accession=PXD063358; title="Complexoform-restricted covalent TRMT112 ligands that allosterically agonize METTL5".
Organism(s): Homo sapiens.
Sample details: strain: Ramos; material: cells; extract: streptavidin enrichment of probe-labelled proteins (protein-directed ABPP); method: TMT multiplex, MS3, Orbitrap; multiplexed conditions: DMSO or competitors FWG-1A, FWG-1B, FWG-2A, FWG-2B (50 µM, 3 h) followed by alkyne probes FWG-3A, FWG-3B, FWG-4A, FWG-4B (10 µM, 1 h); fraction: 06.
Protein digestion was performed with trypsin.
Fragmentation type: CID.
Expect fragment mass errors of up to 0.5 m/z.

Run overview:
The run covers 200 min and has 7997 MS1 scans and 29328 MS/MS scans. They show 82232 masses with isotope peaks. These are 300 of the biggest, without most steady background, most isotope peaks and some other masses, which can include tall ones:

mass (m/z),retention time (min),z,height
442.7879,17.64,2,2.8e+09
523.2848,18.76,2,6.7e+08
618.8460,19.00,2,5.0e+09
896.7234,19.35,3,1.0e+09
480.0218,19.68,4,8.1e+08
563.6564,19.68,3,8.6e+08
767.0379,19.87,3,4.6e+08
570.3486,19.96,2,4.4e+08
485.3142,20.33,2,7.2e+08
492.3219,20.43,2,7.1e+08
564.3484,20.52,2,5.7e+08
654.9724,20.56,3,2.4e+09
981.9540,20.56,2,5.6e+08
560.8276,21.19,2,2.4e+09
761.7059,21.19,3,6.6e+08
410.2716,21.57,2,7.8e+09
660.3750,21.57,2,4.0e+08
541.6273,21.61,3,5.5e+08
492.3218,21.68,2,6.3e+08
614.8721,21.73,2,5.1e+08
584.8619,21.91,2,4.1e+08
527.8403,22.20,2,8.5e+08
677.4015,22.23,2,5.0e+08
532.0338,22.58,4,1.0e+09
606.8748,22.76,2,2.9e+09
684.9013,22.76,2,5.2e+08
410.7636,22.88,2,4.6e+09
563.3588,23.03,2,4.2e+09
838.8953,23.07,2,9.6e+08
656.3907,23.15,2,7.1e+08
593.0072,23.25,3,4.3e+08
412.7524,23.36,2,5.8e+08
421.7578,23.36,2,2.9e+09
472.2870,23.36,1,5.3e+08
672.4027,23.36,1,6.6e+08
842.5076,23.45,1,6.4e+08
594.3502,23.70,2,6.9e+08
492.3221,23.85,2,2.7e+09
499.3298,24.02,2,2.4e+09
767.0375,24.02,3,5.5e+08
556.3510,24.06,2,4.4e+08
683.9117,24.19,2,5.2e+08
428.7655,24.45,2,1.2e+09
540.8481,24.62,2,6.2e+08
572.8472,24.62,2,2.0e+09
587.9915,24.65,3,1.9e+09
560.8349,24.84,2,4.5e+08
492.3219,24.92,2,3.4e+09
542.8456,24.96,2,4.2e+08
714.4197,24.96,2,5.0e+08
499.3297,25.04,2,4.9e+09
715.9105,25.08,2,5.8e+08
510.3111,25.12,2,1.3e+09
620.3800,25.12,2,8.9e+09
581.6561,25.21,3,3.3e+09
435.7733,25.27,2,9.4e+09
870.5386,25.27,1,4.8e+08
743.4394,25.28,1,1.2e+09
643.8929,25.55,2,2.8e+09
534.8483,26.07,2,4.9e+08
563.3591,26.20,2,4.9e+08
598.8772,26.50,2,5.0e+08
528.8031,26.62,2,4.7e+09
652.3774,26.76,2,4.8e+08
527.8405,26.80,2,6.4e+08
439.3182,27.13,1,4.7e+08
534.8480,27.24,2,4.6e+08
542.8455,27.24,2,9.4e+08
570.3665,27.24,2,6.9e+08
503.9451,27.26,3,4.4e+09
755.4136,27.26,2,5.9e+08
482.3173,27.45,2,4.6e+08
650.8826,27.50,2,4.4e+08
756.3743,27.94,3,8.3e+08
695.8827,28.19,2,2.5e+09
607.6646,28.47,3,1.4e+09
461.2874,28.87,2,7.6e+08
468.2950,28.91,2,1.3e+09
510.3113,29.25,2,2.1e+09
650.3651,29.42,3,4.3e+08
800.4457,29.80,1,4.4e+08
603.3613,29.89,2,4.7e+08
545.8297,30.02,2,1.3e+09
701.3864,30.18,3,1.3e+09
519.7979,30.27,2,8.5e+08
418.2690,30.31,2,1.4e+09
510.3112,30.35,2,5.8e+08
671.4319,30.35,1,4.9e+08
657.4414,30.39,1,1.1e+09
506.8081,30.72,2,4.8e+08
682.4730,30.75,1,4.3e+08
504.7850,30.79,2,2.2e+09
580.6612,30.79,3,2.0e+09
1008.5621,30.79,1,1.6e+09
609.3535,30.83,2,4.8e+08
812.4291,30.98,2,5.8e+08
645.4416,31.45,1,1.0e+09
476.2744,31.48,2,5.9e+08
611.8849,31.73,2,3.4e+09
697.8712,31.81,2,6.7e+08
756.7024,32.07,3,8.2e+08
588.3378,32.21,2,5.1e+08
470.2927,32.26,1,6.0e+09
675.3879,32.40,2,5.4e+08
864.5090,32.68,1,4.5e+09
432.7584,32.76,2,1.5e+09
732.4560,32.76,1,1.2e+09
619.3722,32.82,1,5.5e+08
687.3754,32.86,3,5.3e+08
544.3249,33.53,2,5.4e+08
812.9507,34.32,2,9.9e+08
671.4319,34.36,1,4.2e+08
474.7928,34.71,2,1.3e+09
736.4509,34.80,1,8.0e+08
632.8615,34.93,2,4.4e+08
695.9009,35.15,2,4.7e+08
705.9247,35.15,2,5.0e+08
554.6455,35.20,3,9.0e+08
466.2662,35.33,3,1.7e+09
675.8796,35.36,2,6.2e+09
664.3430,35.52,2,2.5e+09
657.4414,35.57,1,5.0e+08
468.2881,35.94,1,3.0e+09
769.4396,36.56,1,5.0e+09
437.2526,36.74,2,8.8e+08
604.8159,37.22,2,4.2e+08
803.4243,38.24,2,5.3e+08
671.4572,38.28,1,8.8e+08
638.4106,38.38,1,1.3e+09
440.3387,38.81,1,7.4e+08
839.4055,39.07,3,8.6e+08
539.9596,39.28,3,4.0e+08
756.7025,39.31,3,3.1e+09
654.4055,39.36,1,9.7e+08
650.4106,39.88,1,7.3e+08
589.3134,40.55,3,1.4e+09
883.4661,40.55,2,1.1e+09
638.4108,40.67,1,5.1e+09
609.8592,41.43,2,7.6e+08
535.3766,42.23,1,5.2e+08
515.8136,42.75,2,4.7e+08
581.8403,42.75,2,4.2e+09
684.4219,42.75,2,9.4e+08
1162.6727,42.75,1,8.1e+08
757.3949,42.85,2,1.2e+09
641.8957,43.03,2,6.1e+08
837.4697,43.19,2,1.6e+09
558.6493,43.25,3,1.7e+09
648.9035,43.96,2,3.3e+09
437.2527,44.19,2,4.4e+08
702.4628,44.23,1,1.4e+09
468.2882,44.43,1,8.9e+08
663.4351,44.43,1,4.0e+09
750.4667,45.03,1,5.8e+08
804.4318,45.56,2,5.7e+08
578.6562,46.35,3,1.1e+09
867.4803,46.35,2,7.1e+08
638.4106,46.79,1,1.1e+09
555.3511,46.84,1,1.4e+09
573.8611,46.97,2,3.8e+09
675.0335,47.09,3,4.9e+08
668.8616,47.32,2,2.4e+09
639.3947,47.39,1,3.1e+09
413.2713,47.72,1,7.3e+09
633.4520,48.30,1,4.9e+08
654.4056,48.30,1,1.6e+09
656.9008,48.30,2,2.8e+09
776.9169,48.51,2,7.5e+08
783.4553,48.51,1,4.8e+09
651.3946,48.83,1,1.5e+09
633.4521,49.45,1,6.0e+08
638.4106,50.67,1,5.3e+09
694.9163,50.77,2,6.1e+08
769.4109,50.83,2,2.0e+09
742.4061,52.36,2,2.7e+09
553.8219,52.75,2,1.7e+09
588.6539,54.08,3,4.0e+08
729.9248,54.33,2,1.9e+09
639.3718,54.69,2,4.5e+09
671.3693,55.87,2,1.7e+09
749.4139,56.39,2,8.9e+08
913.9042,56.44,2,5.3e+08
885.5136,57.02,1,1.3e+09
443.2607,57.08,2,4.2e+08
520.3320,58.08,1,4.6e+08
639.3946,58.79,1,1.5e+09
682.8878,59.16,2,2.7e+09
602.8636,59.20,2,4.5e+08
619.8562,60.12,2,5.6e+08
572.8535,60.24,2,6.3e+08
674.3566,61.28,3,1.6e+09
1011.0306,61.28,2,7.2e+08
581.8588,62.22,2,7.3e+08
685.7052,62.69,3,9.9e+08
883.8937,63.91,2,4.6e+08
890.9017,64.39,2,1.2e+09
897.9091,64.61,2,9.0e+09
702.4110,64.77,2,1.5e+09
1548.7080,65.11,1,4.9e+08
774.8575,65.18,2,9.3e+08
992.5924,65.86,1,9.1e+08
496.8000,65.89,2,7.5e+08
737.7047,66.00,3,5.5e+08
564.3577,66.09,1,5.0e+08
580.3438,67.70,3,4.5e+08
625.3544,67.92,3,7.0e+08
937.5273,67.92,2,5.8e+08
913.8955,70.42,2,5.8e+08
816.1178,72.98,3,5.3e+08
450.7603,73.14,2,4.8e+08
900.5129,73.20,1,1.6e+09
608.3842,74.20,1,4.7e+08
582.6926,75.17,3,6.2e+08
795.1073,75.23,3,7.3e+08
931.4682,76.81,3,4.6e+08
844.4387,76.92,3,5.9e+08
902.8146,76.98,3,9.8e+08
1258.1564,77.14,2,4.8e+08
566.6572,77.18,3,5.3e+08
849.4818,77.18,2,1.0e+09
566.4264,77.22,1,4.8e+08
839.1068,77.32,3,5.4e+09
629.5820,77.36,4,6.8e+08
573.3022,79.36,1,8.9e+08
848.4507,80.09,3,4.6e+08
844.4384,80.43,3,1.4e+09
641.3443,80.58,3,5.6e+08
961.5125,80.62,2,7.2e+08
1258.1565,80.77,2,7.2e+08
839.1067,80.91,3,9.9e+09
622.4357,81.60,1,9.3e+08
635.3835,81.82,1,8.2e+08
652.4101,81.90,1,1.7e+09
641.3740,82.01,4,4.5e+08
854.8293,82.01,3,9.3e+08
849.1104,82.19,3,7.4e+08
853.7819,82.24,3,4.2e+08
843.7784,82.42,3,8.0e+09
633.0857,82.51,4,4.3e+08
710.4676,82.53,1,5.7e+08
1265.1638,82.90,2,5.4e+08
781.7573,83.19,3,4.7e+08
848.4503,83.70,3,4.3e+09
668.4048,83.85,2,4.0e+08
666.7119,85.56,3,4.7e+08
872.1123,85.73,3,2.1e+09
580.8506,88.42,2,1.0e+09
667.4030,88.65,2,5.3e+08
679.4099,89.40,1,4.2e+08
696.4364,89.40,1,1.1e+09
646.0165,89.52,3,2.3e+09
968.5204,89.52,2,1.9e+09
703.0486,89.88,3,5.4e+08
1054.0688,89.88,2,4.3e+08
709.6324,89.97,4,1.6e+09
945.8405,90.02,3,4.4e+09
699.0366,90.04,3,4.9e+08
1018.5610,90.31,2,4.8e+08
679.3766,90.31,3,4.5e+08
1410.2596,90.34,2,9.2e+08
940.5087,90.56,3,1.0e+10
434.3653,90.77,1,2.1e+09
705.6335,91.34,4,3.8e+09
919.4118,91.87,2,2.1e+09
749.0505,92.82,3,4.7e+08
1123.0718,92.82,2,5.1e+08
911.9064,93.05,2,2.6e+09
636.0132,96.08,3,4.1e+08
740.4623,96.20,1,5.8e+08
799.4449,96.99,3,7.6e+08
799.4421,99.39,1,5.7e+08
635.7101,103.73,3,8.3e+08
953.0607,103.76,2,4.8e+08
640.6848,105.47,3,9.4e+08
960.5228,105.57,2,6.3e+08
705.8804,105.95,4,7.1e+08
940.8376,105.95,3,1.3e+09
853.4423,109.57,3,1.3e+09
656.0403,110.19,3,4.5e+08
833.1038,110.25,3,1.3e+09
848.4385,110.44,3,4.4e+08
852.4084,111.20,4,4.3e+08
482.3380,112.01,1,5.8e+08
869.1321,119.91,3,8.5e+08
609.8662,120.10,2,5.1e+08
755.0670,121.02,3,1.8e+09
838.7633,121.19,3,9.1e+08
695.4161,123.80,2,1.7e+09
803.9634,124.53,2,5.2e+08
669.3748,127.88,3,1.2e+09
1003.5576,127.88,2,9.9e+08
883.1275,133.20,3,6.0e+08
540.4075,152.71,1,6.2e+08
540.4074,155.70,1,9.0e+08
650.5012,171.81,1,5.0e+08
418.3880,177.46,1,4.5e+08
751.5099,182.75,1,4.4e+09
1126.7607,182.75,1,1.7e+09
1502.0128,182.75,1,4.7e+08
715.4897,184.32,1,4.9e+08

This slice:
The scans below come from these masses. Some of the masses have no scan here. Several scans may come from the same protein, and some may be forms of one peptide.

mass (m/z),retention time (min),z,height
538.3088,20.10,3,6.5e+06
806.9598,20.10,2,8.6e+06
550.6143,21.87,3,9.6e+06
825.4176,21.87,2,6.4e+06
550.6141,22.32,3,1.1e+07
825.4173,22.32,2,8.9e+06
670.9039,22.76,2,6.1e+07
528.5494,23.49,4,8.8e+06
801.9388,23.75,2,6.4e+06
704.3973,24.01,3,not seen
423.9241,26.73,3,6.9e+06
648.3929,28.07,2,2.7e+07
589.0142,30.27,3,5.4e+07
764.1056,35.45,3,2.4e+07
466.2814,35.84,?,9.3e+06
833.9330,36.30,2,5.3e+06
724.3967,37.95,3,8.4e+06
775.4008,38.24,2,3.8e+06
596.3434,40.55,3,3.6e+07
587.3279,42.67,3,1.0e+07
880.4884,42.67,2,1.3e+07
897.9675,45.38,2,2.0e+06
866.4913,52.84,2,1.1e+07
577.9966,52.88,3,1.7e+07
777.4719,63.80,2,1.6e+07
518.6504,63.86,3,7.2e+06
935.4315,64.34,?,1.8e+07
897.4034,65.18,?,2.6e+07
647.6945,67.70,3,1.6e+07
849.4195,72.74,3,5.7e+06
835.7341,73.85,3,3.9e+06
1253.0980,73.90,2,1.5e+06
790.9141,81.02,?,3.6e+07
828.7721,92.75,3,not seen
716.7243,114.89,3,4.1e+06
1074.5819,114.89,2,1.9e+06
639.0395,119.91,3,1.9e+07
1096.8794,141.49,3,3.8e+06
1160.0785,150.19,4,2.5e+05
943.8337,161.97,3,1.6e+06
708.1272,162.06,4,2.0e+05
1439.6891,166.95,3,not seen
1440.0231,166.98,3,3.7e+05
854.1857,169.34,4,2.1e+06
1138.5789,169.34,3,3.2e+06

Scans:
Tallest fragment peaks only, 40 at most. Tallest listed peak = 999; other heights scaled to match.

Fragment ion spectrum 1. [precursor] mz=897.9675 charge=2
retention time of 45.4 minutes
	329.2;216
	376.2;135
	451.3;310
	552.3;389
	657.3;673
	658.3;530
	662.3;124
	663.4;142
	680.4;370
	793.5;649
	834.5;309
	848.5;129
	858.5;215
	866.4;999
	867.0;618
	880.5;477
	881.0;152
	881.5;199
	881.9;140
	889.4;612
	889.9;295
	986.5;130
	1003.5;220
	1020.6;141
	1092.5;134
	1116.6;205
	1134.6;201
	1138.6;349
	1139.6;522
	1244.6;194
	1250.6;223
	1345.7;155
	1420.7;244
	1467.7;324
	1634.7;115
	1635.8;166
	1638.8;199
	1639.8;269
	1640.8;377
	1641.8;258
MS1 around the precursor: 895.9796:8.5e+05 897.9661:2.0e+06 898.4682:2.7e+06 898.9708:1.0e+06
Likeliest peptide: [TMTpro]-AGLSAGYVDAGAEPGR - 60%; alternatively something else - 40%
Peak identities: 329.2 y3 | 376.2 b1 | 657.3 y7 | 889.4 precursor-H2O(2+) | 889.9 precursor-NH3(2+) | 1138.6 b9 | 1345.7 y14-NH3

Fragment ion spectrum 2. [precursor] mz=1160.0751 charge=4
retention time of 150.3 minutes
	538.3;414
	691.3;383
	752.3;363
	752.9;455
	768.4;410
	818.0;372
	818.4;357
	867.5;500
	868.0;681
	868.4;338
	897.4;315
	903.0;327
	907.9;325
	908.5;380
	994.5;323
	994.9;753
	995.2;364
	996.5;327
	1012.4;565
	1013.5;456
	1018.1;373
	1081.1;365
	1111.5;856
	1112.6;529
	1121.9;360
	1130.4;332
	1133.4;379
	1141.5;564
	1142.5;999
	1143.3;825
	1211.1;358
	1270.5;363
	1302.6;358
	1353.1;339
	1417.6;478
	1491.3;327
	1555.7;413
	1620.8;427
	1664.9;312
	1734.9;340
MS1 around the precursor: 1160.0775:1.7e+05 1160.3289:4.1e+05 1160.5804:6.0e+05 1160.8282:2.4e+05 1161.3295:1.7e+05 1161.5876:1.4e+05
Likeliest peptide: [TMTpro]-TDVATGFDPLSLLVAETEQQQK[TMTpro]EEEEEDEDDSK[TMTpro] - 90%
Peak identities: 538.3 y2 | 691.3 b4 | 768.4 y4 | 897.4 y5 | 996.5 b7 | 1012.4 y6 | 1013.5 y6 13C | 1018.1 b17(2+) | 1111.5 b8 | 1112.6 b8 13C | 1141.5 y7 | 1270.5 y8 | 1302.6 y16(2+) | 1353.1 y17(2+) | 1417.6 y18(2+) | 1491.3 b22(2+) | 1555.7 b23(2+)

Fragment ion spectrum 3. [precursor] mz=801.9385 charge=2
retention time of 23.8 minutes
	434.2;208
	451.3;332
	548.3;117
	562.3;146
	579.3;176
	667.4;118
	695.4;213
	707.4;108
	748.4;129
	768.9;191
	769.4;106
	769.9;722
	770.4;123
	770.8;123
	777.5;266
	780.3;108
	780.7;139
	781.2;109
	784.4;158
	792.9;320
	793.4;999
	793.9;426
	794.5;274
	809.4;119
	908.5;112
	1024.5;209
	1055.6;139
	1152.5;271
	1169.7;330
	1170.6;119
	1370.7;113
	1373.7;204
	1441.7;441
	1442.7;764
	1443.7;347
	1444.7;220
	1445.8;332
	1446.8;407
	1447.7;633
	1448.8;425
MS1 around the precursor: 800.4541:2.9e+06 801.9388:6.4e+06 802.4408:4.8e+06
Likeliest peptide: [TMTpro]-ENFNSQQK[TMTpro] - 99%
Peak identities: 434.2 b1 | 451.3 y1 | 548.3 b2 | 562.3 y2-NH3 | 579.3 y2 | 667.4 a3 | 695.4 b3 | 707.4 y3 | 777.5 y4-NH3 | 793.4 precursor-H2O(2+) | 794.5 y4 | 809.4 b4 | 908.5 y5 | 1024.5 b6 | 1055.6 y6 | 1152.5 b7 | 1169.7 y7 | 1170.6 y7 13C

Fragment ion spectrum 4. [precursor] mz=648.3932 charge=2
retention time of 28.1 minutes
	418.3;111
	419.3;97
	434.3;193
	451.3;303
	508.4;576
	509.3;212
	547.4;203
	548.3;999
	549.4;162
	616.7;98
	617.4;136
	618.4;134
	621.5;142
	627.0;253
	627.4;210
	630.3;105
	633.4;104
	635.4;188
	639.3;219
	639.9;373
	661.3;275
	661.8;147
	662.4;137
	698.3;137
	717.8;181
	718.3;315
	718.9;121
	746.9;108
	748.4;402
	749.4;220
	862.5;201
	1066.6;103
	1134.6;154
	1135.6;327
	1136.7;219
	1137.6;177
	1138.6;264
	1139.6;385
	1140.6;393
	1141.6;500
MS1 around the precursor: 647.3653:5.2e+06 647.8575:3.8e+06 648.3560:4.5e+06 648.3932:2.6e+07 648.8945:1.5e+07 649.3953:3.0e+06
Likeliest peptide: [TMTpro]-EGGSIPK[TMTpro] - 95%
Peak identities: 434.3 b1 | 451.3 y1 | 548.3 y2 | 549.4 y2 13C | 617.4 b4-H2O | 635.4 b4 | 639.3 precursor-H2O(2+) | 661.3 y3 | 748.4 y4 or b5 | 862.5 y6

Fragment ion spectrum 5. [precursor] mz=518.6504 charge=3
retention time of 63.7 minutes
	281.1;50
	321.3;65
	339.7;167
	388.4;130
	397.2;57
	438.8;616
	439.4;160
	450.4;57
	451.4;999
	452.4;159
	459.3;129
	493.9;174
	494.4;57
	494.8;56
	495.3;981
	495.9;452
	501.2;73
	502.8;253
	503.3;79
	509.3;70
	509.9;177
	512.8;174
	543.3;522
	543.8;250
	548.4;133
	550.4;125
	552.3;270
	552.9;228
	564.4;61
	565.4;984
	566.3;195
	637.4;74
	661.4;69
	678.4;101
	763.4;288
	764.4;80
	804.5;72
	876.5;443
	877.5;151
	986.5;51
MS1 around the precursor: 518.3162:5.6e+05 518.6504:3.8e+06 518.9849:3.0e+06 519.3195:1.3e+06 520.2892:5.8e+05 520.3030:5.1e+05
Likeliest peptide: [TMTpro]-ESIEIINK[TMTpro] - 99%
Peak identities: 339.7 y3(2+) | 438.8 b5(2+) | 451.4 y1 | 452.4 y1 13C | 495.3 b6(2+) | 503.3 b2-H2O | 512.8 precursor-H2O(3+) | 543.3 b7-H2O(2+) | 548.4 y2-NH3 | 565.4 y2 | 566.3 y2 13C | 661.4 y3-NH3 | 678.4 y3 | 763.4 b4 | 764.4 b4 13C | 876.5 b5 | 877.5 b5 13C

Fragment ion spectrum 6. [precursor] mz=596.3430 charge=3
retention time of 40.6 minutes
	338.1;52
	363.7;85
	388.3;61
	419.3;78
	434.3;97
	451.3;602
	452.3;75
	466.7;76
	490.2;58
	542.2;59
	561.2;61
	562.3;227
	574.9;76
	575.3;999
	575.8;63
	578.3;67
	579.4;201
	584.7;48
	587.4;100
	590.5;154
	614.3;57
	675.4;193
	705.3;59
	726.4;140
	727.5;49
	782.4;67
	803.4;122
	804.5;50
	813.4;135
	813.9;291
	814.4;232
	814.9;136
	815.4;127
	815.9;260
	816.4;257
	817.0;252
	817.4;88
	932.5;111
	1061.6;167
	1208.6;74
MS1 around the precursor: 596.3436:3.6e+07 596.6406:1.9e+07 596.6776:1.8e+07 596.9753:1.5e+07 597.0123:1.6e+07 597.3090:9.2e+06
Likeliest peptide: [TMTpro]-EIEDLRFEK[TMTpro] - 90%
Peak identities: 434.3 b1 | 451.3 y1 | 452.3 y1 13C | 562.3 y2-H2O | 590.5 precursor-H2O(3+)

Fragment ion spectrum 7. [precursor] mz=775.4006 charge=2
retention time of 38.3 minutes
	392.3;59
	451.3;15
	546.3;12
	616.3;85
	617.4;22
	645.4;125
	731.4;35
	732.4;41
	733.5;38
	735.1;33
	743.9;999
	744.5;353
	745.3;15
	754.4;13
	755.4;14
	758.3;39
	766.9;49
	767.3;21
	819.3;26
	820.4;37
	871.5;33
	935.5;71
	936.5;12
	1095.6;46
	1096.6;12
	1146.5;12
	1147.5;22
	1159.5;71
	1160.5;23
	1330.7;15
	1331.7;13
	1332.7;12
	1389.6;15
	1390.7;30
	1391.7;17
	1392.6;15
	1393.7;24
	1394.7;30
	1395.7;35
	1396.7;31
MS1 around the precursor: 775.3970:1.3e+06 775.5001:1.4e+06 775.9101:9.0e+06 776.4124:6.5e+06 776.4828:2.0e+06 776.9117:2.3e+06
Likeliest peptide: [TMTpro]-VLVDAPC[Carbamidomethyl]SNDR - 90%
Peak identities: 616.3 b3 | 617.4 b3 13C | 731.4 b4 | 819.3 y7 | 871.5 a6

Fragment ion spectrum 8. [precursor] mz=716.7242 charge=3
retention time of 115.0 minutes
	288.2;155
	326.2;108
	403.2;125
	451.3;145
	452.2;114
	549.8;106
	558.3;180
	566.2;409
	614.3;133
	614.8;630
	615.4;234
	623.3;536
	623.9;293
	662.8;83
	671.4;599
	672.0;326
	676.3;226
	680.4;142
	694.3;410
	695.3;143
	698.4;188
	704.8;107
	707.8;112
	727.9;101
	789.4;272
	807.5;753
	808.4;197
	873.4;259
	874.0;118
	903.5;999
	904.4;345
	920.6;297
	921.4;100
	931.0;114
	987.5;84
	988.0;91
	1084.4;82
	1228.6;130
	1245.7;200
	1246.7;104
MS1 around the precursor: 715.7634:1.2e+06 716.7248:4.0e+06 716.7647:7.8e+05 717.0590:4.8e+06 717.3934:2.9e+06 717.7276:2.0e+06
Likeliest peptide: [TMTpro]-QQDLNPDLILQYDIR - 99%
Peak identities: 288.2 y2 | 403.2 y3 | 558.3 b7(2+) | 566.2 y4 | 614.8 b8(2+) | 623.3 y10(2+) | 671.4 b9(2+) | 676.3 b3 | 680.4 y11(2+) | 694.3 y5 | 695.3 y5 13C | 727.9 b10(2+) or y12-H2O(2+) | 789.4 b4 | 807.5 y6 | 808.4 y6 13C | 873.4 b12(2+) | 903.5 b5 | 904.4 b5 13C | 920.6 y7 | 921.4 y7 13C | 931.0 b13(2+) | 988.0 b14(2+) | 1228.6 b8 | 1245.7 y10 | 1246.7 y10 13C

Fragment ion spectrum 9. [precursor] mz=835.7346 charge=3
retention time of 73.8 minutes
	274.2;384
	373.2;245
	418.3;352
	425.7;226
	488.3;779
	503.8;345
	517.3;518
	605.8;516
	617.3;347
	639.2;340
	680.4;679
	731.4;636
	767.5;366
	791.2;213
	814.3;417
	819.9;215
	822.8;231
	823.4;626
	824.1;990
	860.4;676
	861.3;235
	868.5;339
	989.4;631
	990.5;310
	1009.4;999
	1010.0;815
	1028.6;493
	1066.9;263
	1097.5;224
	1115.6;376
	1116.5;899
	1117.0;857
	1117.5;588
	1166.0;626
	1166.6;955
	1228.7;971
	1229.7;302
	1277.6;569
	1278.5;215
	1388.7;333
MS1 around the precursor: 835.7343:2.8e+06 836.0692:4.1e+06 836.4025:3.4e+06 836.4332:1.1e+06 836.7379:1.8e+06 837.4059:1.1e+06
Likeliest peptide: [TMTpro]-LVYSTC[Carbamidomethyl]SLC[Carbamidomethyl]QEENEDVVR - 99%
Peak identities: 274.2 y2 | 373.2 y3 | 418.3 b1 | 425.7 b5-H2O(2+) | 488.3 y4 | 517.3 b2 | 617.3 y5 | 639.2 y10(2+) | 680.4 b3 | 731.4 y6 | 767.5 b4 | 823.4 b11(2+) | 860.4 y7 | 861.3 y7 13C | 868.5 b5 | 989.4 y8 | 990.5 y8 13C | 1009.4 b14(2+) | 1028.6 b6 | 1066.9 b15(2+) | 1097.5 b7-H2O | 1115.6 b7 | 1116.5 b16(2+) | 1166.0 b17(2+) | 1228.7 b8 | 1229.7 b8 13C | 1277.6 y10 | 1278.5 y10 13C | 1388.7 b9

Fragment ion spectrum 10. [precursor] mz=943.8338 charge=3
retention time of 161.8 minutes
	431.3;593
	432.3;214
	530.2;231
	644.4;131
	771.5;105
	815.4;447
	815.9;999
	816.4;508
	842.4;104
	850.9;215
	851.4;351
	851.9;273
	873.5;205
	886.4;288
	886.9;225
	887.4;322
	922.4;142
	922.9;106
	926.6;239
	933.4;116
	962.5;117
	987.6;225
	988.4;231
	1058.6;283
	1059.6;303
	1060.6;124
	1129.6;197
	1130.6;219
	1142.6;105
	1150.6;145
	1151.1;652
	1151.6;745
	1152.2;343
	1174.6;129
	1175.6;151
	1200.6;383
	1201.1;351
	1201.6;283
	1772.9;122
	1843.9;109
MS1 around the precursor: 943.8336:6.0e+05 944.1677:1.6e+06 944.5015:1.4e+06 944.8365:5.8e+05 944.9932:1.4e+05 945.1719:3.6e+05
Likeliest peptide: [TMTpro]-LEEGEVNVLDNLAAATDQLVQQR - 90%
Peak identities: 431.3 y3 | 432.3 y3 13C | 530.2 y4 | 644.4 b9(2+) | 771.5 y6 | 815.9 b12(2+) | 851.4 b13(2+) | 886.9 b14(2+) | 922.4 b15(2+) | 987.6 y8 | 1058.6 y9 | 1129.6 y10 | 1151.1 b19(2+) | 1174.6 b8 | 1200.6 y11

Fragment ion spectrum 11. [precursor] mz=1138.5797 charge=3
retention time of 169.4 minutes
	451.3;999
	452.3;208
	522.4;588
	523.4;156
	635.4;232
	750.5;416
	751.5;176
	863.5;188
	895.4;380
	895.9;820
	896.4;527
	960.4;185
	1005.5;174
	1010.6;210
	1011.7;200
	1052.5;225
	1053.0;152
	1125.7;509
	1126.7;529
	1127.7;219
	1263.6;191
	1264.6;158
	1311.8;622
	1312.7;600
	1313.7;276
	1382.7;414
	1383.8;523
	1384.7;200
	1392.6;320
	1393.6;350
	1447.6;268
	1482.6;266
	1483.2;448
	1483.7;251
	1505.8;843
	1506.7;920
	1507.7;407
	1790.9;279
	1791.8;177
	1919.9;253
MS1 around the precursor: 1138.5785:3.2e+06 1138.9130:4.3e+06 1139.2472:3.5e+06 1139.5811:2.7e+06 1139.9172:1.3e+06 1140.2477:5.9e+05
Likeliest peptide: [TMTpro]-SLQENEEEEIGNLELAWDM[Oxidation]LDLAK[TMTpro] - 99%
Peak identities: 451.3 y1 | 452.3 y1 13C | 522.4 y2 | 523.4 y2 13C | 635.4 y3 | 750.5 y4 | 751.5 y4 13C | 863.5 y5 | 895.9 b13(2+) | 960.4 b14(2+) | 1005.5 b6 | 1010.6 y6 | 1052.5 b16(2+) | 1125.7 y7 | 1263.6 b8 | 1264.6 b8 13C | 1311.8 y8 | 1312.7 y8 13C | 1382.7 y9 | 1392.6 b9 | 1393.6 b9 13C | 1482.6 b23(2+) | 1505.8 b10 | 1506.7 b10 13C

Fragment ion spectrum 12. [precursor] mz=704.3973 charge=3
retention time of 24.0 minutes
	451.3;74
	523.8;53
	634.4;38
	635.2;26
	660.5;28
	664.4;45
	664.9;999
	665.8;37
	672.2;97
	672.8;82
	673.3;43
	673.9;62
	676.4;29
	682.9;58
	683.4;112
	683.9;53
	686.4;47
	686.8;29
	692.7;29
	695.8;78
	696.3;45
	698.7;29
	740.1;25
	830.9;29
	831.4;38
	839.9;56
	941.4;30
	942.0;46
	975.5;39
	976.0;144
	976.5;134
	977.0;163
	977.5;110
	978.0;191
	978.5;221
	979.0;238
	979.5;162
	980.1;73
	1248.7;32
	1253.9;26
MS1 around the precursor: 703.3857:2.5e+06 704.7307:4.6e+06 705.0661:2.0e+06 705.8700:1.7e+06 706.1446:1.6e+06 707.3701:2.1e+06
Likeliest peptide: [TMTpro]-EAEGSSAEYK[TMTpro]K[TMTpro] - 90%
Peak identities: 451.3 y1 | 634.4 b3

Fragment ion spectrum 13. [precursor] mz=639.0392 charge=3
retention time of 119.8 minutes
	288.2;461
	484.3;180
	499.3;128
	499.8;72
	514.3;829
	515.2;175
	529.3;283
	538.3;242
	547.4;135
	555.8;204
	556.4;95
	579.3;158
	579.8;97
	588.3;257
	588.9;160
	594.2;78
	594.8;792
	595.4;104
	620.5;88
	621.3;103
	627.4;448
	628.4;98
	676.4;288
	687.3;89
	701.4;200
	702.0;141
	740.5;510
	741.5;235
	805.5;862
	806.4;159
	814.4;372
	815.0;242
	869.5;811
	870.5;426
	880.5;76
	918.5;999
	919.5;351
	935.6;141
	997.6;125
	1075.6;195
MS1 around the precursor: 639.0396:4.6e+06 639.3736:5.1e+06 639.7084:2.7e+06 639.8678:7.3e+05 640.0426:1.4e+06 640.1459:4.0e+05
Likeliest peptide: EIEELK[TMTpro]ELLPEIR - 99%
Peak identities: 288.2 y2 | 514.3 y4 | 515.2 y4 13C | 579.8 b7-NH3(2+) or b7-H2O(2+) | 588.3 b7(2+) | 627.4 y5 | 628.4 y5 13C | 701.4 b9(2+) | 740.5 y6 | 741.5 y6 13C | 805.5 b11-H2O(2+) | 814.4 b11(2+) | 869.5 y7 | 870.5 y7 13C

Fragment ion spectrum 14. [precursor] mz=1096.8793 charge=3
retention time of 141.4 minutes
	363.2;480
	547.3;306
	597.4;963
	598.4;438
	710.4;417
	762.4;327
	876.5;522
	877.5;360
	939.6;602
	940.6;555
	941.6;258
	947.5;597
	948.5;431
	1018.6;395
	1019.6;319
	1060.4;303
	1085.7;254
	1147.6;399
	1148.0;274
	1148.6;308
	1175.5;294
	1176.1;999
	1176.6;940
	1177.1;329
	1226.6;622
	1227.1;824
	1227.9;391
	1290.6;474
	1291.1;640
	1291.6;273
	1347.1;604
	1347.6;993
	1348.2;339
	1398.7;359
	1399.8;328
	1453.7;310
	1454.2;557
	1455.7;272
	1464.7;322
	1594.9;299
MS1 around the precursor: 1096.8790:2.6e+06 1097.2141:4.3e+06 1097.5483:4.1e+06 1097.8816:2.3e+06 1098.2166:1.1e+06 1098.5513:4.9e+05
Likeliest peptide: no peptide assigned

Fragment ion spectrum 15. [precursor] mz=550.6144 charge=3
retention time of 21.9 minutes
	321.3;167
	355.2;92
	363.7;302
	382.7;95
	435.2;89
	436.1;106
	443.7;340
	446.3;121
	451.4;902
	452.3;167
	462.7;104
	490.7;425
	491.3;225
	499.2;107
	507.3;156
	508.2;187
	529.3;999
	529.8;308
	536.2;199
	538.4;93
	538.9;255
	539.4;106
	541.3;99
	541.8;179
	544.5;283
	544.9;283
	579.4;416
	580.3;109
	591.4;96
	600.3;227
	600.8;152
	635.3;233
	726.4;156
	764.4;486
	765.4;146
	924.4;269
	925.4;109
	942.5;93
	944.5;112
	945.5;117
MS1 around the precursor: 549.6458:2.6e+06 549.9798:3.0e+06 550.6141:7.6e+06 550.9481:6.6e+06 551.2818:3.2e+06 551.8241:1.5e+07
Likeliest peptide: [TMTpro]-AMQEC[Carbamidomethyl]M[Oxidation]QK[TMTpro] - 99%
Peak identities: 363.7 y3(2+) | 382.7 b4(2+) | 443.7 y4(2+) | 451.4 y1 | 452.3 y1 13C | 462.7 b5(2+) | 507.3 b2 | 508.2 y5(2+) | 536.2 b6(2+) | 544.9 precursor-H2O(3+) | 579.4 y2 | 580.3 y2 13C | 591.4 b7-H2O(2+) | 600.3 b7(2+) | 635.3 b3 | 726.4 y3 | 764.4 b4 | 765.4 b4 13C | 924.4 b5 | 925.4 b5 13C

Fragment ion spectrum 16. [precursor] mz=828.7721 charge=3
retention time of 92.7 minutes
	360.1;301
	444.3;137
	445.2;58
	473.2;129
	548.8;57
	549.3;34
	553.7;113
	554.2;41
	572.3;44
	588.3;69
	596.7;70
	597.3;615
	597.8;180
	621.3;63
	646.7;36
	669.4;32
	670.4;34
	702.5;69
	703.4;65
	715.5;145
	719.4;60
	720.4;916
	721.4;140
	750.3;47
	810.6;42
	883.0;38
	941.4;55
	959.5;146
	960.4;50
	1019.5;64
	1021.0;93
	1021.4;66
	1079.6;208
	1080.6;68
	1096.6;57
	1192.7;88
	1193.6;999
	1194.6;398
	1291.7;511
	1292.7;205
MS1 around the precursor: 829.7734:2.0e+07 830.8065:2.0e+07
Likeliest peptide: [TMTpro]-TNTVPFDLVPHEDGVDVAVR - 90%
Peak identities: 444.3 y4 | 548.8 y10(2+) | 597.3 y11(2+) | 621.3 b3 | 702.5 b4-H2O | 715.5 y7 | 720.4 b4 | 721.4 b4 13C | 883.0 y16(2+) | 941.4 y9-H2O | 959.5 y9 | 960.4 y9 13C | 1021.0 b16(2+) | 1079.6 b7 | 1080.6 b7 13C | 1096.6 y10 | 1192.7 b8 | 1193.6 y11 | 1194.6 y11 13C | 1291.7 b9

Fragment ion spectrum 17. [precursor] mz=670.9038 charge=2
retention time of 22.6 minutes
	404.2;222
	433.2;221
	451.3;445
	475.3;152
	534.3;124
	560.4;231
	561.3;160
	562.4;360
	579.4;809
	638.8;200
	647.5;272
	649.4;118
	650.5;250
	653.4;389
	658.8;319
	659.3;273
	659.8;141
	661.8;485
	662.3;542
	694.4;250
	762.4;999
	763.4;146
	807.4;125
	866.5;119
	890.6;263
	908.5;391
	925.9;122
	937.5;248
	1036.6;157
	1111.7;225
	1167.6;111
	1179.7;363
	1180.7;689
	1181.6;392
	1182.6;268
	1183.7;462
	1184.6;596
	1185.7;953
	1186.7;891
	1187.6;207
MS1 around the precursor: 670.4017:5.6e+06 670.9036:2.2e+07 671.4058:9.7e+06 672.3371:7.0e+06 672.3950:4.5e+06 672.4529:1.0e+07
Likeliest peptide: [TMTpro]-VASEAQK[TMTpro] - 90%
Peak identities: 404.2 b1 | 433.2 y1-H2O | 451.3 y1 | 475.3 b2 | 534.3 a3 | 562.4 b3 | 579.4 y2 | 650.5 y3 | 661.8 precursor-H2O(2+) | 762.4 b5 | 763.4 b5 13C | 866.5 y5 | 890.6 b6 | 937.5 y6

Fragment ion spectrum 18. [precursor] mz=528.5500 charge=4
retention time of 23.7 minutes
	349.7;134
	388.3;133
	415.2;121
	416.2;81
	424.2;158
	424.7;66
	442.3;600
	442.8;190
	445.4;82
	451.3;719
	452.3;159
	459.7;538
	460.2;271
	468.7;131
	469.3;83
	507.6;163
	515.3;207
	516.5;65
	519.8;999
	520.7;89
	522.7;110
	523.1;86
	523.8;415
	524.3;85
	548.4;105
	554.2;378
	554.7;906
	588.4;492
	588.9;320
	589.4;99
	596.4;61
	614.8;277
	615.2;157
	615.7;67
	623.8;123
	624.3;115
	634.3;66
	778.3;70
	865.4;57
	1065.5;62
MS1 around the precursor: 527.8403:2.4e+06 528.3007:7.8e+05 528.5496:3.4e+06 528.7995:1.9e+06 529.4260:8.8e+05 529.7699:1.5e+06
Likeliest peptide: [TMTpro]-EAEGSSAEYK[TMTpro]K[TMTpro] - 99%
Peak identities: 424.2 b6-H2O(2+) | 442.3 y2(2+) | 445.4 y6(3+) | 451.3 y1 | 452.3 y1 13C | 459.7 b7-H2O(2+) | 468.7 b7(2+) | 588.4 y4(2+) | 614.8 b9(2+) | 623.8 y5(2+) | 634.3 b3 | 778.3 b5 | 865.4 b6 | 1065.5 b8

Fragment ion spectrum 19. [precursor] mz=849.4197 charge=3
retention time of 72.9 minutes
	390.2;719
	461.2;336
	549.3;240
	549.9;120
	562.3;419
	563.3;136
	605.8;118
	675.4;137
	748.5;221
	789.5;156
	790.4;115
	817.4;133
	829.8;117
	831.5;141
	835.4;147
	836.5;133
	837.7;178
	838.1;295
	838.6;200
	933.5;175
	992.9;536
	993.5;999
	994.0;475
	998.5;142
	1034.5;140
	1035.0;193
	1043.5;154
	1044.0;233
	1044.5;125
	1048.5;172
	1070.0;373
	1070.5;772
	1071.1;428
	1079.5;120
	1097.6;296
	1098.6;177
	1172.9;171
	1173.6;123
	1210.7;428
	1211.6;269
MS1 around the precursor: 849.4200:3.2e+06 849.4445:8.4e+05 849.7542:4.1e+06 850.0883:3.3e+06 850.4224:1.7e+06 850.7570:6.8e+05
Likeliest peptide: [TMTpro]-AGDTVSYVIC[Carbamidomethyl]QDGSNLTASQR - 99%
Peak identities: 390.2 y3 | 461.2 y4 | 562.3 y5 | 563.3 y5 13C | 675.4 y6 | 748.5 b5 | 789.5 y7 | 835.4 b6 | 933.5 y9 | 993.5 b16(2+) | 998.5 b7 | 1034.5 b17-H2O(2+) | 1044.0 b17(2+) | 1048.5 y10 | 1070.0 b18-H2O(2+) | 1097.6 b8 | 1098.6 b8 13C | 1210.7 b9 | 1211.6 b9 13C

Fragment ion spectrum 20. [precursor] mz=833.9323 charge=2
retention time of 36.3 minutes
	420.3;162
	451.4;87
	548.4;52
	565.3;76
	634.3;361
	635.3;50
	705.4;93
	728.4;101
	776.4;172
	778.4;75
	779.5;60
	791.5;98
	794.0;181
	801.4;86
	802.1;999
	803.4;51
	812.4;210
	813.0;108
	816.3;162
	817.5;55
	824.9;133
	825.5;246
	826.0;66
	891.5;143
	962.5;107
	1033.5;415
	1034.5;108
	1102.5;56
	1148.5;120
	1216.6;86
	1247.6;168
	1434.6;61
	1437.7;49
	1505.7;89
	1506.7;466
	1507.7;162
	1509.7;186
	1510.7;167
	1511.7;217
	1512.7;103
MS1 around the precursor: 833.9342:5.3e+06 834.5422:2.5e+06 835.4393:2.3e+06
Likeliest peptide: [TMTpro]-DVDSAYM[Oxidation]NK[TMTpro] - 70%; alternatively something else - 30%
Peak identities: 420.3 b1 | 451.4 y1 | 548.4 y2-NH3 | 565.3 y2 | 634.3 b3 | 635.3 b3 13C | 824.9 precursor-H2O(2+) | 1033.5 y6 | 1034.5 y6 13C | 1102.5 b7 | 1148.5 y7 | 1216.6 b8 | 1247.6 y8

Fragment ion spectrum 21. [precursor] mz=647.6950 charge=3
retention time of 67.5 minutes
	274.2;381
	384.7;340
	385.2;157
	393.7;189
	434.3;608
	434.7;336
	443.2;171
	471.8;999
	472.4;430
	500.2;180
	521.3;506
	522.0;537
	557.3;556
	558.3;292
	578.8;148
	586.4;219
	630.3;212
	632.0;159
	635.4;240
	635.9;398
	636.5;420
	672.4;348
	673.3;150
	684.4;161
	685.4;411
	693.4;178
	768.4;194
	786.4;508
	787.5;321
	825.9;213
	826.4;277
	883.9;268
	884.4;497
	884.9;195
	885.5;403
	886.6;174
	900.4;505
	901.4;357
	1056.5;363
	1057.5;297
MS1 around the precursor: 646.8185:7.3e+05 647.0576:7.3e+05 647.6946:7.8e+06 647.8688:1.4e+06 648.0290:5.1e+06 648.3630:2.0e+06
Likeliest peptide: [TMTpro]-APIVTVGVNNDPADVR - 99%
Peak identities: 274.2 y2 | 393.7 y7(2+) or b5(2+) | 443.2 y4-NH3 | 500.2 y9(2+) | 521.3 b8(2+) | 557.3 y5 | 578.8 y11(2+) or b9(2+) | 586.4 b3 | 635.4 b10(2+) | 672.4 y6 | 673.3 y6 13C | 685.4 b4 | 693.4 b11(2+) | 786.4 y7 or b5 | 825.9 b14-H2O(2+) or b14-NH3(2+) | 884.4 b15(2+) | 900.4 y8 | 901.4 y8 13C | 1056.5 y10 | 1057.5 y10 13C

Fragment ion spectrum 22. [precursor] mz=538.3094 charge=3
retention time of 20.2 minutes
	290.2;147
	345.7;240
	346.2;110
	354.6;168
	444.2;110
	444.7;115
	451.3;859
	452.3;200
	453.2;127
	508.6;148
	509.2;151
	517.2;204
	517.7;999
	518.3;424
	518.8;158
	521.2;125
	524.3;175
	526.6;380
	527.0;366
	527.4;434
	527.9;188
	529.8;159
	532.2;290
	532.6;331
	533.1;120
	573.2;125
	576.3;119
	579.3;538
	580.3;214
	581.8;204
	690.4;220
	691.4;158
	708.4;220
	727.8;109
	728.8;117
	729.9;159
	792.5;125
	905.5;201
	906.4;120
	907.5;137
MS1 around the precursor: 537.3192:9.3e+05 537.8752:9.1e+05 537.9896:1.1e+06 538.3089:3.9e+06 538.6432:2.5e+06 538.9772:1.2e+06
Likeliest peptide: [TMTpro]-ATVNSQEQK[TMTpro] - 99%
Peak identities: 290.2 y2(2+) | 345.7 b4(2+) | 354.6 y3(2+) | 444.2 b6-H2O(2+) | 451.3 y1 | 452.3 y1 13C | 517.7 b7(2+) | 532.6 precursor-H2O(3+) | 576.3 b3 | 579.3 y2 | 580.3 y2 13C | 581.8 b8(2+) | 690.4 b4 | 708.4 y3 | 905.5 b6 | 906.4 b6 13C

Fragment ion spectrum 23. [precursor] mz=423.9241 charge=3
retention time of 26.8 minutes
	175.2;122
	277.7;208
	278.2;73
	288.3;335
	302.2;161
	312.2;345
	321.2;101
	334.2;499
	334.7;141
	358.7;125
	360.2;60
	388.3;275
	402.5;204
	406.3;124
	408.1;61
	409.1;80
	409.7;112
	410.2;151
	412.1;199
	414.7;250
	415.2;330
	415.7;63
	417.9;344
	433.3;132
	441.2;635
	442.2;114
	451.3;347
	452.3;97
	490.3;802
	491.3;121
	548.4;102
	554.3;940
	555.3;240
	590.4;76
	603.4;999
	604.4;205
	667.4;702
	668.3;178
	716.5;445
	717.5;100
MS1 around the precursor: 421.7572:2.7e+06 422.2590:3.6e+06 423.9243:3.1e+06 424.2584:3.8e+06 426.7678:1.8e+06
Likeliest peptide: [TMTpro]-QGILLEHR - 99%
Peak identities: 175.2 y1 | 277.7 y4(2+) | 312.2 y2 | 334.2 y5(2+) | 358.7 b4(2+) | 406.3 b5-H2O(2+) | 410.2 y7-H2O(2+) | 415.2 b5(2+) | 417.9 precursor-H2O(3+) | 433.3 b1 | 441.2 y3 | 442.2 y3 13C | 490.3 b2 | 491.3 b2 13C | 548.4 b7(2+) | 554.3 y4 | 555.3 y4 13C | 603.4 b3 | 604.4 b3 13C | 667.4 y5 | 668.3 y5 13C | 716.5 b4 | 717.5 b4 13C

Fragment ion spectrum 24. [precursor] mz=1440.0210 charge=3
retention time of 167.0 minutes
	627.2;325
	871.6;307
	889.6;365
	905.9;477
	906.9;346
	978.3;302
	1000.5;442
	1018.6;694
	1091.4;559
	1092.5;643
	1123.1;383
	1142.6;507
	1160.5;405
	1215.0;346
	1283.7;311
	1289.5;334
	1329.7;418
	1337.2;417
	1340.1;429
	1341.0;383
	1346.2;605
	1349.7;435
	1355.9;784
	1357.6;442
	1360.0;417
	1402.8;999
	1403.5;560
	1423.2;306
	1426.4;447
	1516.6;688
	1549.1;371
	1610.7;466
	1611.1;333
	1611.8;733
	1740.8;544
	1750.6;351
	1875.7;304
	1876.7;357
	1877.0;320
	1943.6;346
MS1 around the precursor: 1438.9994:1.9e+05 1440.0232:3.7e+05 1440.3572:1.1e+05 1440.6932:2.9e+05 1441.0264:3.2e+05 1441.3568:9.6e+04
Likeliest peptide: [TMTpro]-LGEVSVESENYVQAVEEFQSC[Carbamidomethyl]LNLQEQYLEAHDR at M+1 - 45%; alternatively [TMTpro]-LGEVSVESEN[Deamidated]YVQAVEEFQSC[Carbamidomethyl]LNLQEQYLEAHDR - 10%; alternatively something else - 45%
Peak identities (best match): 627.2 y5 | 889.6 b6 | 1000.5 b7-H2O | 1018.6 b7 | 1160.5 y9 | 1403.5 y23(2+) | 1610.7 b12 | 1875.7 y15 | 1876.7 y15 13C

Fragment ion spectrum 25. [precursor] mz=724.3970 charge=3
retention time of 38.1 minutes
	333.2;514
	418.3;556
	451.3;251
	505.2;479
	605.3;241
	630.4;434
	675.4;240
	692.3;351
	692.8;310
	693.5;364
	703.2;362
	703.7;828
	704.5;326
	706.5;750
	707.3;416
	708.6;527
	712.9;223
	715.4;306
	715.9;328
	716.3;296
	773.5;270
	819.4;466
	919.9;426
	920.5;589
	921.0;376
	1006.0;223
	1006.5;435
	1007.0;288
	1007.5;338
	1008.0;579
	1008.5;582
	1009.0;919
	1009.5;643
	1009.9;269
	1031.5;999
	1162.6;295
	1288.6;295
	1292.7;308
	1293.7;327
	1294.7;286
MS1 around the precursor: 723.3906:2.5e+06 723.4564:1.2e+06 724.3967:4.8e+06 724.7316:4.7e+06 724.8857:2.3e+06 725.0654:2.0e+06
Likeliest peptide: [TMTpro]-SISTSGPLDK[TMTpro]EDTGR - 90%
Peak identities: 333.2 y3 | 505.2 b2 | 675.4 b4-H2O | 693.5 b4 | 920.5 b12(2+) | 1009.5 y6 | 1162.6 b9

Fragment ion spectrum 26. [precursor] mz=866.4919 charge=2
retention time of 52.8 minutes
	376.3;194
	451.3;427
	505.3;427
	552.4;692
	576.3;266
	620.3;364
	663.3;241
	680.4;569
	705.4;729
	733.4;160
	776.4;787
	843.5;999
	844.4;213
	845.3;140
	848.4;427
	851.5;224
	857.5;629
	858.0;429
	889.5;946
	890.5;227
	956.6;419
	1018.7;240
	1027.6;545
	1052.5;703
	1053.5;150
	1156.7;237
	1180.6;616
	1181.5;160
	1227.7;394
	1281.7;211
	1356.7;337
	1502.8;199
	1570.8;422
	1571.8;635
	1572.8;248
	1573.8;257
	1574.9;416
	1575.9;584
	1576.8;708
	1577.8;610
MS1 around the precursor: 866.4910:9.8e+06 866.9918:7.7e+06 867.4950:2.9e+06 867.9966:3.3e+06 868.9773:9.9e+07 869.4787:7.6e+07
Likeliest peptide: [TMTpro]-AEAEALYQTK[TMTpro] - 99%
Peak identities: 376.3 b1 | 451.3 y1 | 505.3 b2 | 552.4 y2 | 576.3 b3 | 663.3 y3-NH3 | 680.4 y3 | 705.4 b4 | 776.4 b5 | 843.5 y4 | 844.4 y4 13C | 857.5 precursor-H2O(2+) | 889.5 b6 | 890.5 b6 13C | 956.6 y5 | 1027.6 y6 | 1052.5 b7 | 1053.5 b7 13C | 1156.7 y7 | 1180.6 b8 | 1181.5 b8 13C | 1227.7 y8 | 1281.7 b9 | 1356.7 y9

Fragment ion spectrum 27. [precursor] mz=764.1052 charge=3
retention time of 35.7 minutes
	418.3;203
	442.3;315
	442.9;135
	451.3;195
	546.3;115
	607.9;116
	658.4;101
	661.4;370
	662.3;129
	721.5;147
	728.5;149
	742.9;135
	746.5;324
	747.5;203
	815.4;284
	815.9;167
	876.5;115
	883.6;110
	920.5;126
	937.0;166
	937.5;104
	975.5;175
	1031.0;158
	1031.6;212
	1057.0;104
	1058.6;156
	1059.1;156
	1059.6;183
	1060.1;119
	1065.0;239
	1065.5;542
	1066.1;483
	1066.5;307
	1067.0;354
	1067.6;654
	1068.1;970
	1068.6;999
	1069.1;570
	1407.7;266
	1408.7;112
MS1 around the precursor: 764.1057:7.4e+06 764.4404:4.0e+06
Likeliest peptide: [TMTpro]-IQDTNVTSEDK[TMTpro]K[TMTpro] - 99%
Peak identities: 418.3 b1 | 442.3 y2(2+) | 451.3 y1 | 546.3 b2 | 607.9 y5(2+) | 658.4 y6(2+) | 661.4 b3 | 662.3 b3 13C | 815.4 y9(2+) | 876.5 b5 | 883.6 y2 | 920.5 b11(2+) | 937.0 y11(2+) | 975.5 b6 | 1058.6 b7-H2O | 1059.6 b7-NH3 | 1407.7 b10 | 1408.7 b10 13C

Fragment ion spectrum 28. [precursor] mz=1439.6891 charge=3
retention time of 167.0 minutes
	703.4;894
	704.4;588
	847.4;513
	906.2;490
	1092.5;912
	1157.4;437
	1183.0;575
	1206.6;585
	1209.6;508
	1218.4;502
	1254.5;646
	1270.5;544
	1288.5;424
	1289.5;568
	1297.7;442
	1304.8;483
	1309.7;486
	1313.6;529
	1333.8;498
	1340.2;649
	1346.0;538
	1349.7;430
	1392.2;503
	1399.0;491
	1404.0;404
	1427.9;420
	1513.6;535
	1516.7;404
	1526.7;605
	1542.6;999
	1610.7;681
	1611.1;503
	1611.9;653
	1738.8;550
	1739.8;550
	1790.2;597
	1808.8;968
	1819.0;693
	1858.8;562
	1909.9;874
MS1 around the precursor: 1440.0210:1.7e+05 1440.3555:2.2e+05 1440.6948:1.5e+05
Likeliest peptide: [TMTpro]-LGEVSVESENYVQAVEEFQSC[Carbamidomethyl]LNLQEQYLEAHDR - 60%; alternatively something else - 40%
Peak identities: 703.4 b4 | 1157.4 b18(2+) | 1254.5 y20(2+) | 1288.5 y10 | 1404.0 y23(2+) | 1542.6 y25(2+) | 1610.7 b12 | 1738.8 b13 | 1739.8 b13 13C

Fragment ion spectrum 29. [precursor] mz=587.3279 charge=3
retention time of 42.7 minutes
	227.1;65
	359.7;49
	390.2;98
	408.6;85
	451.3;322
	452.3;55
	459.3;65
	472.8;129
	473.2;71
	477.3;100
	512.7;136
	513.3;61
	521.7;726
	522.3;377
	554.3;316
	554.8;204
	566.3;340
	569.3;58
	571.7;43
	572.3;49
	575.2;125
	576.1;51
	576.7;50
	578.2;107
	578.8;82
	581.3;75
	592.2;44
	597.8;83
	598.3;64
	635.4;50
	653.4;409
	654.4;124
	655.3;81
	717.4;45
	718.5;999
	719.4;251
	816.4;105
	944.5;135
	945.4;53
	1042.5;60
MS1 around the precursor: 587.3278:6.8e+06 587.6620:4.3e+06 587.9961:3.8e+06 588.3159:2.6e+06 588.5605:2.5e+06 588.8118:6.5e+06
Likeliest peptide: [TMTpro]-ATLQPEYSDK[TMTpro] - 99%
Peak identities: 359.7 b4(2+) | 408.6 b5(2+) or y4(2+) | 451.3 y1 | 452.3 y1 13C | 459.3 b2-H2O | 472.8 b6(2+) | 477.3 b2 | 512.7 y6-H2O(2+) | 521.7 y6(2+) | 554.3 b7(2+) | 566.3 y2 | 581.3 precursor-H2O(3+) | 597.8 b8(2+) | 635.4 y3-H2O | 653.4 y3 | 654.4 y3 13C | 718.5 b4 | 719.4 b4 13C | 816.4 y4 | 944.5 b6 | 1042.5 y6

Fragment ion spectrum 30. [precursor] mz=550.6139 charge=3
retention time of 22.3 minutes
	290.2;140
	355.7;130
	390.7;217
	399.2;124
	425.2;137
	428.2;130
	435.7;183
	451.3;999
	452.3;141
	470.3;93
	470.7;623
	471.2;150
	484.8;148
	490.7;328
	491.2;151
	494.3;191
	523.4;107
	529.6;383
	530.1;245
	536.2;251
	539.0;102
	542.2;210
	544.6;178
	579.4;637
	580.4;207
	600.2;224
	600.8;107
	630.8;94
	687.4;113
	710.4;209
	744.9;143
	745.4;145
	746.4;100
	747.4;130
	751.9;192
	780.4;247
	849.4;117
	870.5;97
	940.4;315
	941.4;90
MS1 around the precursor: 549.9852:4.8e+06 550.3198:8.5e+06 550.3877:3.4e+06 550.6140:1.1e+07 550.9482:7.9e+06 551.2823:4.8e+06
Same precursor as scan 15 and at about the same time. A modification may sit on another residue here, which would move the fragments between the two sites. Shared peaks include scan 15's b6(2+), b7(2+), y1 and y2.
Likeliest peptide: [TMTpro]-AM[Oxidation]QEC[Carbamidomethyl]MQK[TMTpro] - 99%
Peak identities: 290.2 y2(2+) | 355.7 y3(2+) | 390.7 b4(2+) | 435.7 y4(2+) | 451.3 y1 | 452.3 y1 13C | 470.7 b5(2+) | 523.4 b2 | 536.2 b6(2+) | 579.4 y2 | 580.4 y2 13C | 600.2 b7(2+) | 710.4 y3 | 780.4 b4 | 870.5 y4 | 940.4 b5 | 941.4 b5 13C

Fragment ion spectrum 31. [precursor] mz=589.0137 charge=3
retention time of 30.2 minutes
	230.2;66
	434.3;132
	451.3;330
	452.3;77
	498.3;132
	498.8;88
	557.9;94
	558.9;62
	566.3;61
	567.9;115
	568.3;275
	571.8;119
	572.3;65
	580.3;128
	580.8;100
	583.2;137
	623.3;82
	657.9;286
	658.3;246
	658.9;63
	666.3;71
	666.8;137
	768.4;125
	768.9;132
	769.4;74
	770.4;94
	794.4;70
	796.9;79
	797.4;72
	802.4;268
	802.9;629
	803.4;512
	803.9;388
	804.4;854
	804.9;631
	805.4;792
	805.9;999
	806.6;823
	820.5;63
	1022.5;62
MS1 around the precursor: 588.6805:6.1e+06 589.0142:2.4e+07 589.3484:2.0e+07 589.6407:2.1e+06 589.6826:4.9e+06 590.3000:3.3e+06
Likeliest peptide: [TMTpro]-EK[TMTpro]EFGDK[TMTpro] - 90%
Peak identities: 434.3 b1 or y1-NH3 | 451.3 y1 | 452.3 y1 13C | 498.3 b3(2+) | 566.3 y2 | 571.8 b4(2+) | 583.2 precursor-H2O(3+) | 623.3 y3 | 666.8 y6(2+) | 770.4 y4

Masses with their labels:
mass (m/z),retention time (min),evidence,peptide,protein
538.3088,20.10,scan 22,[TMTpro]-ATVNSQEQK[TMTpro],MAP2K3 (or a close relative)
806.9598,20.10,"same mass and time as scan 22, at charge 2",[TMTpro]-ATVNSQEQK[TMTpro],MAP2K3 (or a close relative)
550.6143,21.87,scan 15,[TMTpro]-AMQEC[Carbamidomethyl]M[Oxidation]QK[TMTpro],CHCHD4
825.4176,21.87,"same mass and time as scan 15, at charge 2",[TMTpro]-AMQEC[Carbamidomethyl]M[Oxidation]QK[TMTpro],CHCHD4
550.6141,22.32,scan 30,[TMTpro]-AM[Oxidation]QEC[Carbamidomethyl]MQK[TMTpro],CHCHD4
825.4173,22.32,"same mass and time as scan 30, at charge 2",[TMTpro]-AM[Oxidation]QEC[Carbamidomethyl]MQK[TMTpro],CHCHD4
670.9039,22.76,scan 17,[TMTpro]-VASEAQK[TMTpro],POLA1
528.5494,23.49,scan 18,[TMTpro]-EAEGSSAEYK[TMTpro]K[TMTpro],NASP
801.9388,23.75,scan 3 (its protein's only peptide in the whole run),[TMTpro]-ENFNSQQK[TMTpro],DICER1 (rests on one peptide)
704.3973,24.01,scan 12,[TMTpro]-EAEGSSAEYK[TMTpro]K[TMTpro],NASP
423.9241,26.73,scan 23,[TMTpro]-QGILLEHR,PRXL2A
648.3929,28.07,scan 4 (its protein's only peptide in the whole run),[TMTpro]-EGGSIPK[TMTpro],SETD5 (rests on one peptide)
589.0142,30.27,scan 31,[TMTpro]-EK[TMTpro]EFGDK[TMTpro],PRXL2A
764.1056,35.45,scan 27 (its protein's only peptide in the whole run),[TMTpro]-IQDTNVTSEDK[TMTpro]K[TMTpro],HAUS4 (rests on one peptide)
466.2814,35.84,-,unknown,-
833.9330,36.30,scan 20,[TMTpro]-DVDSAYM[Oxidation]NK[TMTpro] (uncertain),"KRT3 (or a close relative), a contaminant, if the peptide is right"
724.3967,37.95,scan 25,[TMTpro]-SISTSGPLDK[TMTpro]EDTGR,DENND4A
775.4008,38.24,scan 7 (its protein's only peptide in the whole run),[TMTpro]-VLVDAPC[Carbamidomethyl]SNDR,NSUN3 (rests on one peptide)
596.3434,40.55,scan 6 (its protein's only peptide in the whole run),[TMTpro]-EIEDLRFEK[TMTpro],CCDC63 (rests on one peptide)
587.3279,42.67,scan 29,[TMTpro]-ATLQPEYSDK[TMTpro],POLA1
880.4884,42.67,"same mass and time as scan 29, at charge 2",[TMTpro]-ATLQPEYSDK[TMTpro],POLA1
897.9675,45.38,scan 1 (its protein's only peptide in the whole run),[TMTpro]-AGLSAGYVDAGAEPGR (uncertain),"LPCAT4, if the peptide is right (rests on one peptide)"
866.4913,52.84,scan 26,[TMTpro]-AEAEALYQTK[TMTpro],"KRT3 (or a close relative), a contaminant"
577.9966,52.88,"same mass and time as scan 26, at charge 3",[TMTpro]-AEAEALYQTK[TMTpro],"KRT3 (or a close relative), a contaminant"
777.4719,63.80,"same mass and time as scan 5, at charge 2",[TMTpro]-ESIEIINK[TMTpro],OAT
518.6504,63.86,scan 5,[TMTpro]-ESIEIINK[TMTpro],OAT
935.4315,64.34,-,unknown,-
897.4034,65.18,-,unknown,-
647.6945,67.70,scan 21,[TMTpro]-APIVTVGVNNDPADVR,NCAPG
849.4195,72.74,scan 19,[TMTpro]-AGDTVSYVIC[Carbamidomethyl]QDGSNLTASQR,POLA1
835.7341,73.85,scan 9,[TMTpro]-LVYSTC[Carbamidomethyl]SLC[Carbamidomethyl]QEENEDVVR,NSUN5
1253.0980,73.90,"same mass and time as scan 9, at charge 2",[TMTpro]-LVYSTC[Carbamidomethyl]SLC[Carbamidomethyl]QEENEDVVR,NSUN5
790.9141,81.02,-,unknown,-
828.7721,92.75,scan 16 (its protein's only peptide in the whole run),[TMTpro]-TNTVPFDLVPHEDGVDVAVR,MUL1 (rests on one peptide)
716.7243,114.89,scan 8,[TMTpro]-QQDLNPDLILQYDIR,POLA1
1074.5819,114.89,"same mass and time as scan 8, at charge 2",[TMTpro]-QQDLNPDLILQYDIR,POLA1
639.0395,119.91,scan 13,EIEELK[TMTpro]ELLPEIR,NASP
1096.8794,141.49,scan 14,unknown,-
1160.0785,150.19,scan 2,[TMTpro]-TDVATGFDPLSLLVAETEQQQK[TMTpro]EEEEEDEDDSK[TMTpro],DENND4A
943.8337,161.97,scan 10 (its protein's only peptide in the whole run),[TMTpro]-LEEGEVNVLDNLAAATDQLVQQR,TRIM22 (rests on one peptide)
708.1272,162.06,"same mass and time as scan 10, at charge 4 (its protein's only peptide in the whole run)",[TMTpro]-LEEGEVNVLDNLAAATDQLVQQR,TRIM22 (rests on one peptide)
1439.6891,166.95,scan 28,[TMTpro]-LGEVSVESENYVQAVEEFQSC[Carbamidomethyl]LNLQEQYLEAHDR (uncertain),"NASP, if the peptide is right"
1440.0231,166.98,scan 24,[TMTpro]-LGEVSVESENYVQAVEEFQSC[Carbamidomethyl]LNLQEQYLEAHDR at M+1 (only a guess),"NASP, if the peptide is right"
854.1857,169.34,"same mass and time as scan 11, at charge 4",[TMTpro]-SLQENEEEEIGNLELAWDM[Oxidation]LDLAK[TMTpro],NASP
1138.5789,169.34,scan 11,[TMTpro]-SLQENEEEEIGNLELAWDM[Oxidation]LDLAK[TMTpro],NASP

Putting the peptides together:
- Scans 2 and 25: 2 peptides of C-myc promoter-binding protein (DENND4A, Q7Z401). These scans cover residues 1161-1193 and 1587-1601 of its 1863 residues.
- Scans 8, 17, 19 and 29: 4 peptides of DNA polymerase alpha catalytic subunit (POLA1, P09884). These scans cover residues 882-888, 931-945, 1171-1191 and 1377-1386 of its 1462 residues.
- Scans 11, 12, 13 and 18: 3 peptides of Nuclear autoantigenic sperm protein (NASP, P49321). These scans cover residues 503-526 and 627-650 of its 788 residues. Scans 24 and 28 may belong here too.
- Scans 23 and 31: 2 peptides of Peroxiredoxin-like 2A (PRXL2A, Q9BRX8). These scans cover residues 192-206 of its 229 residues.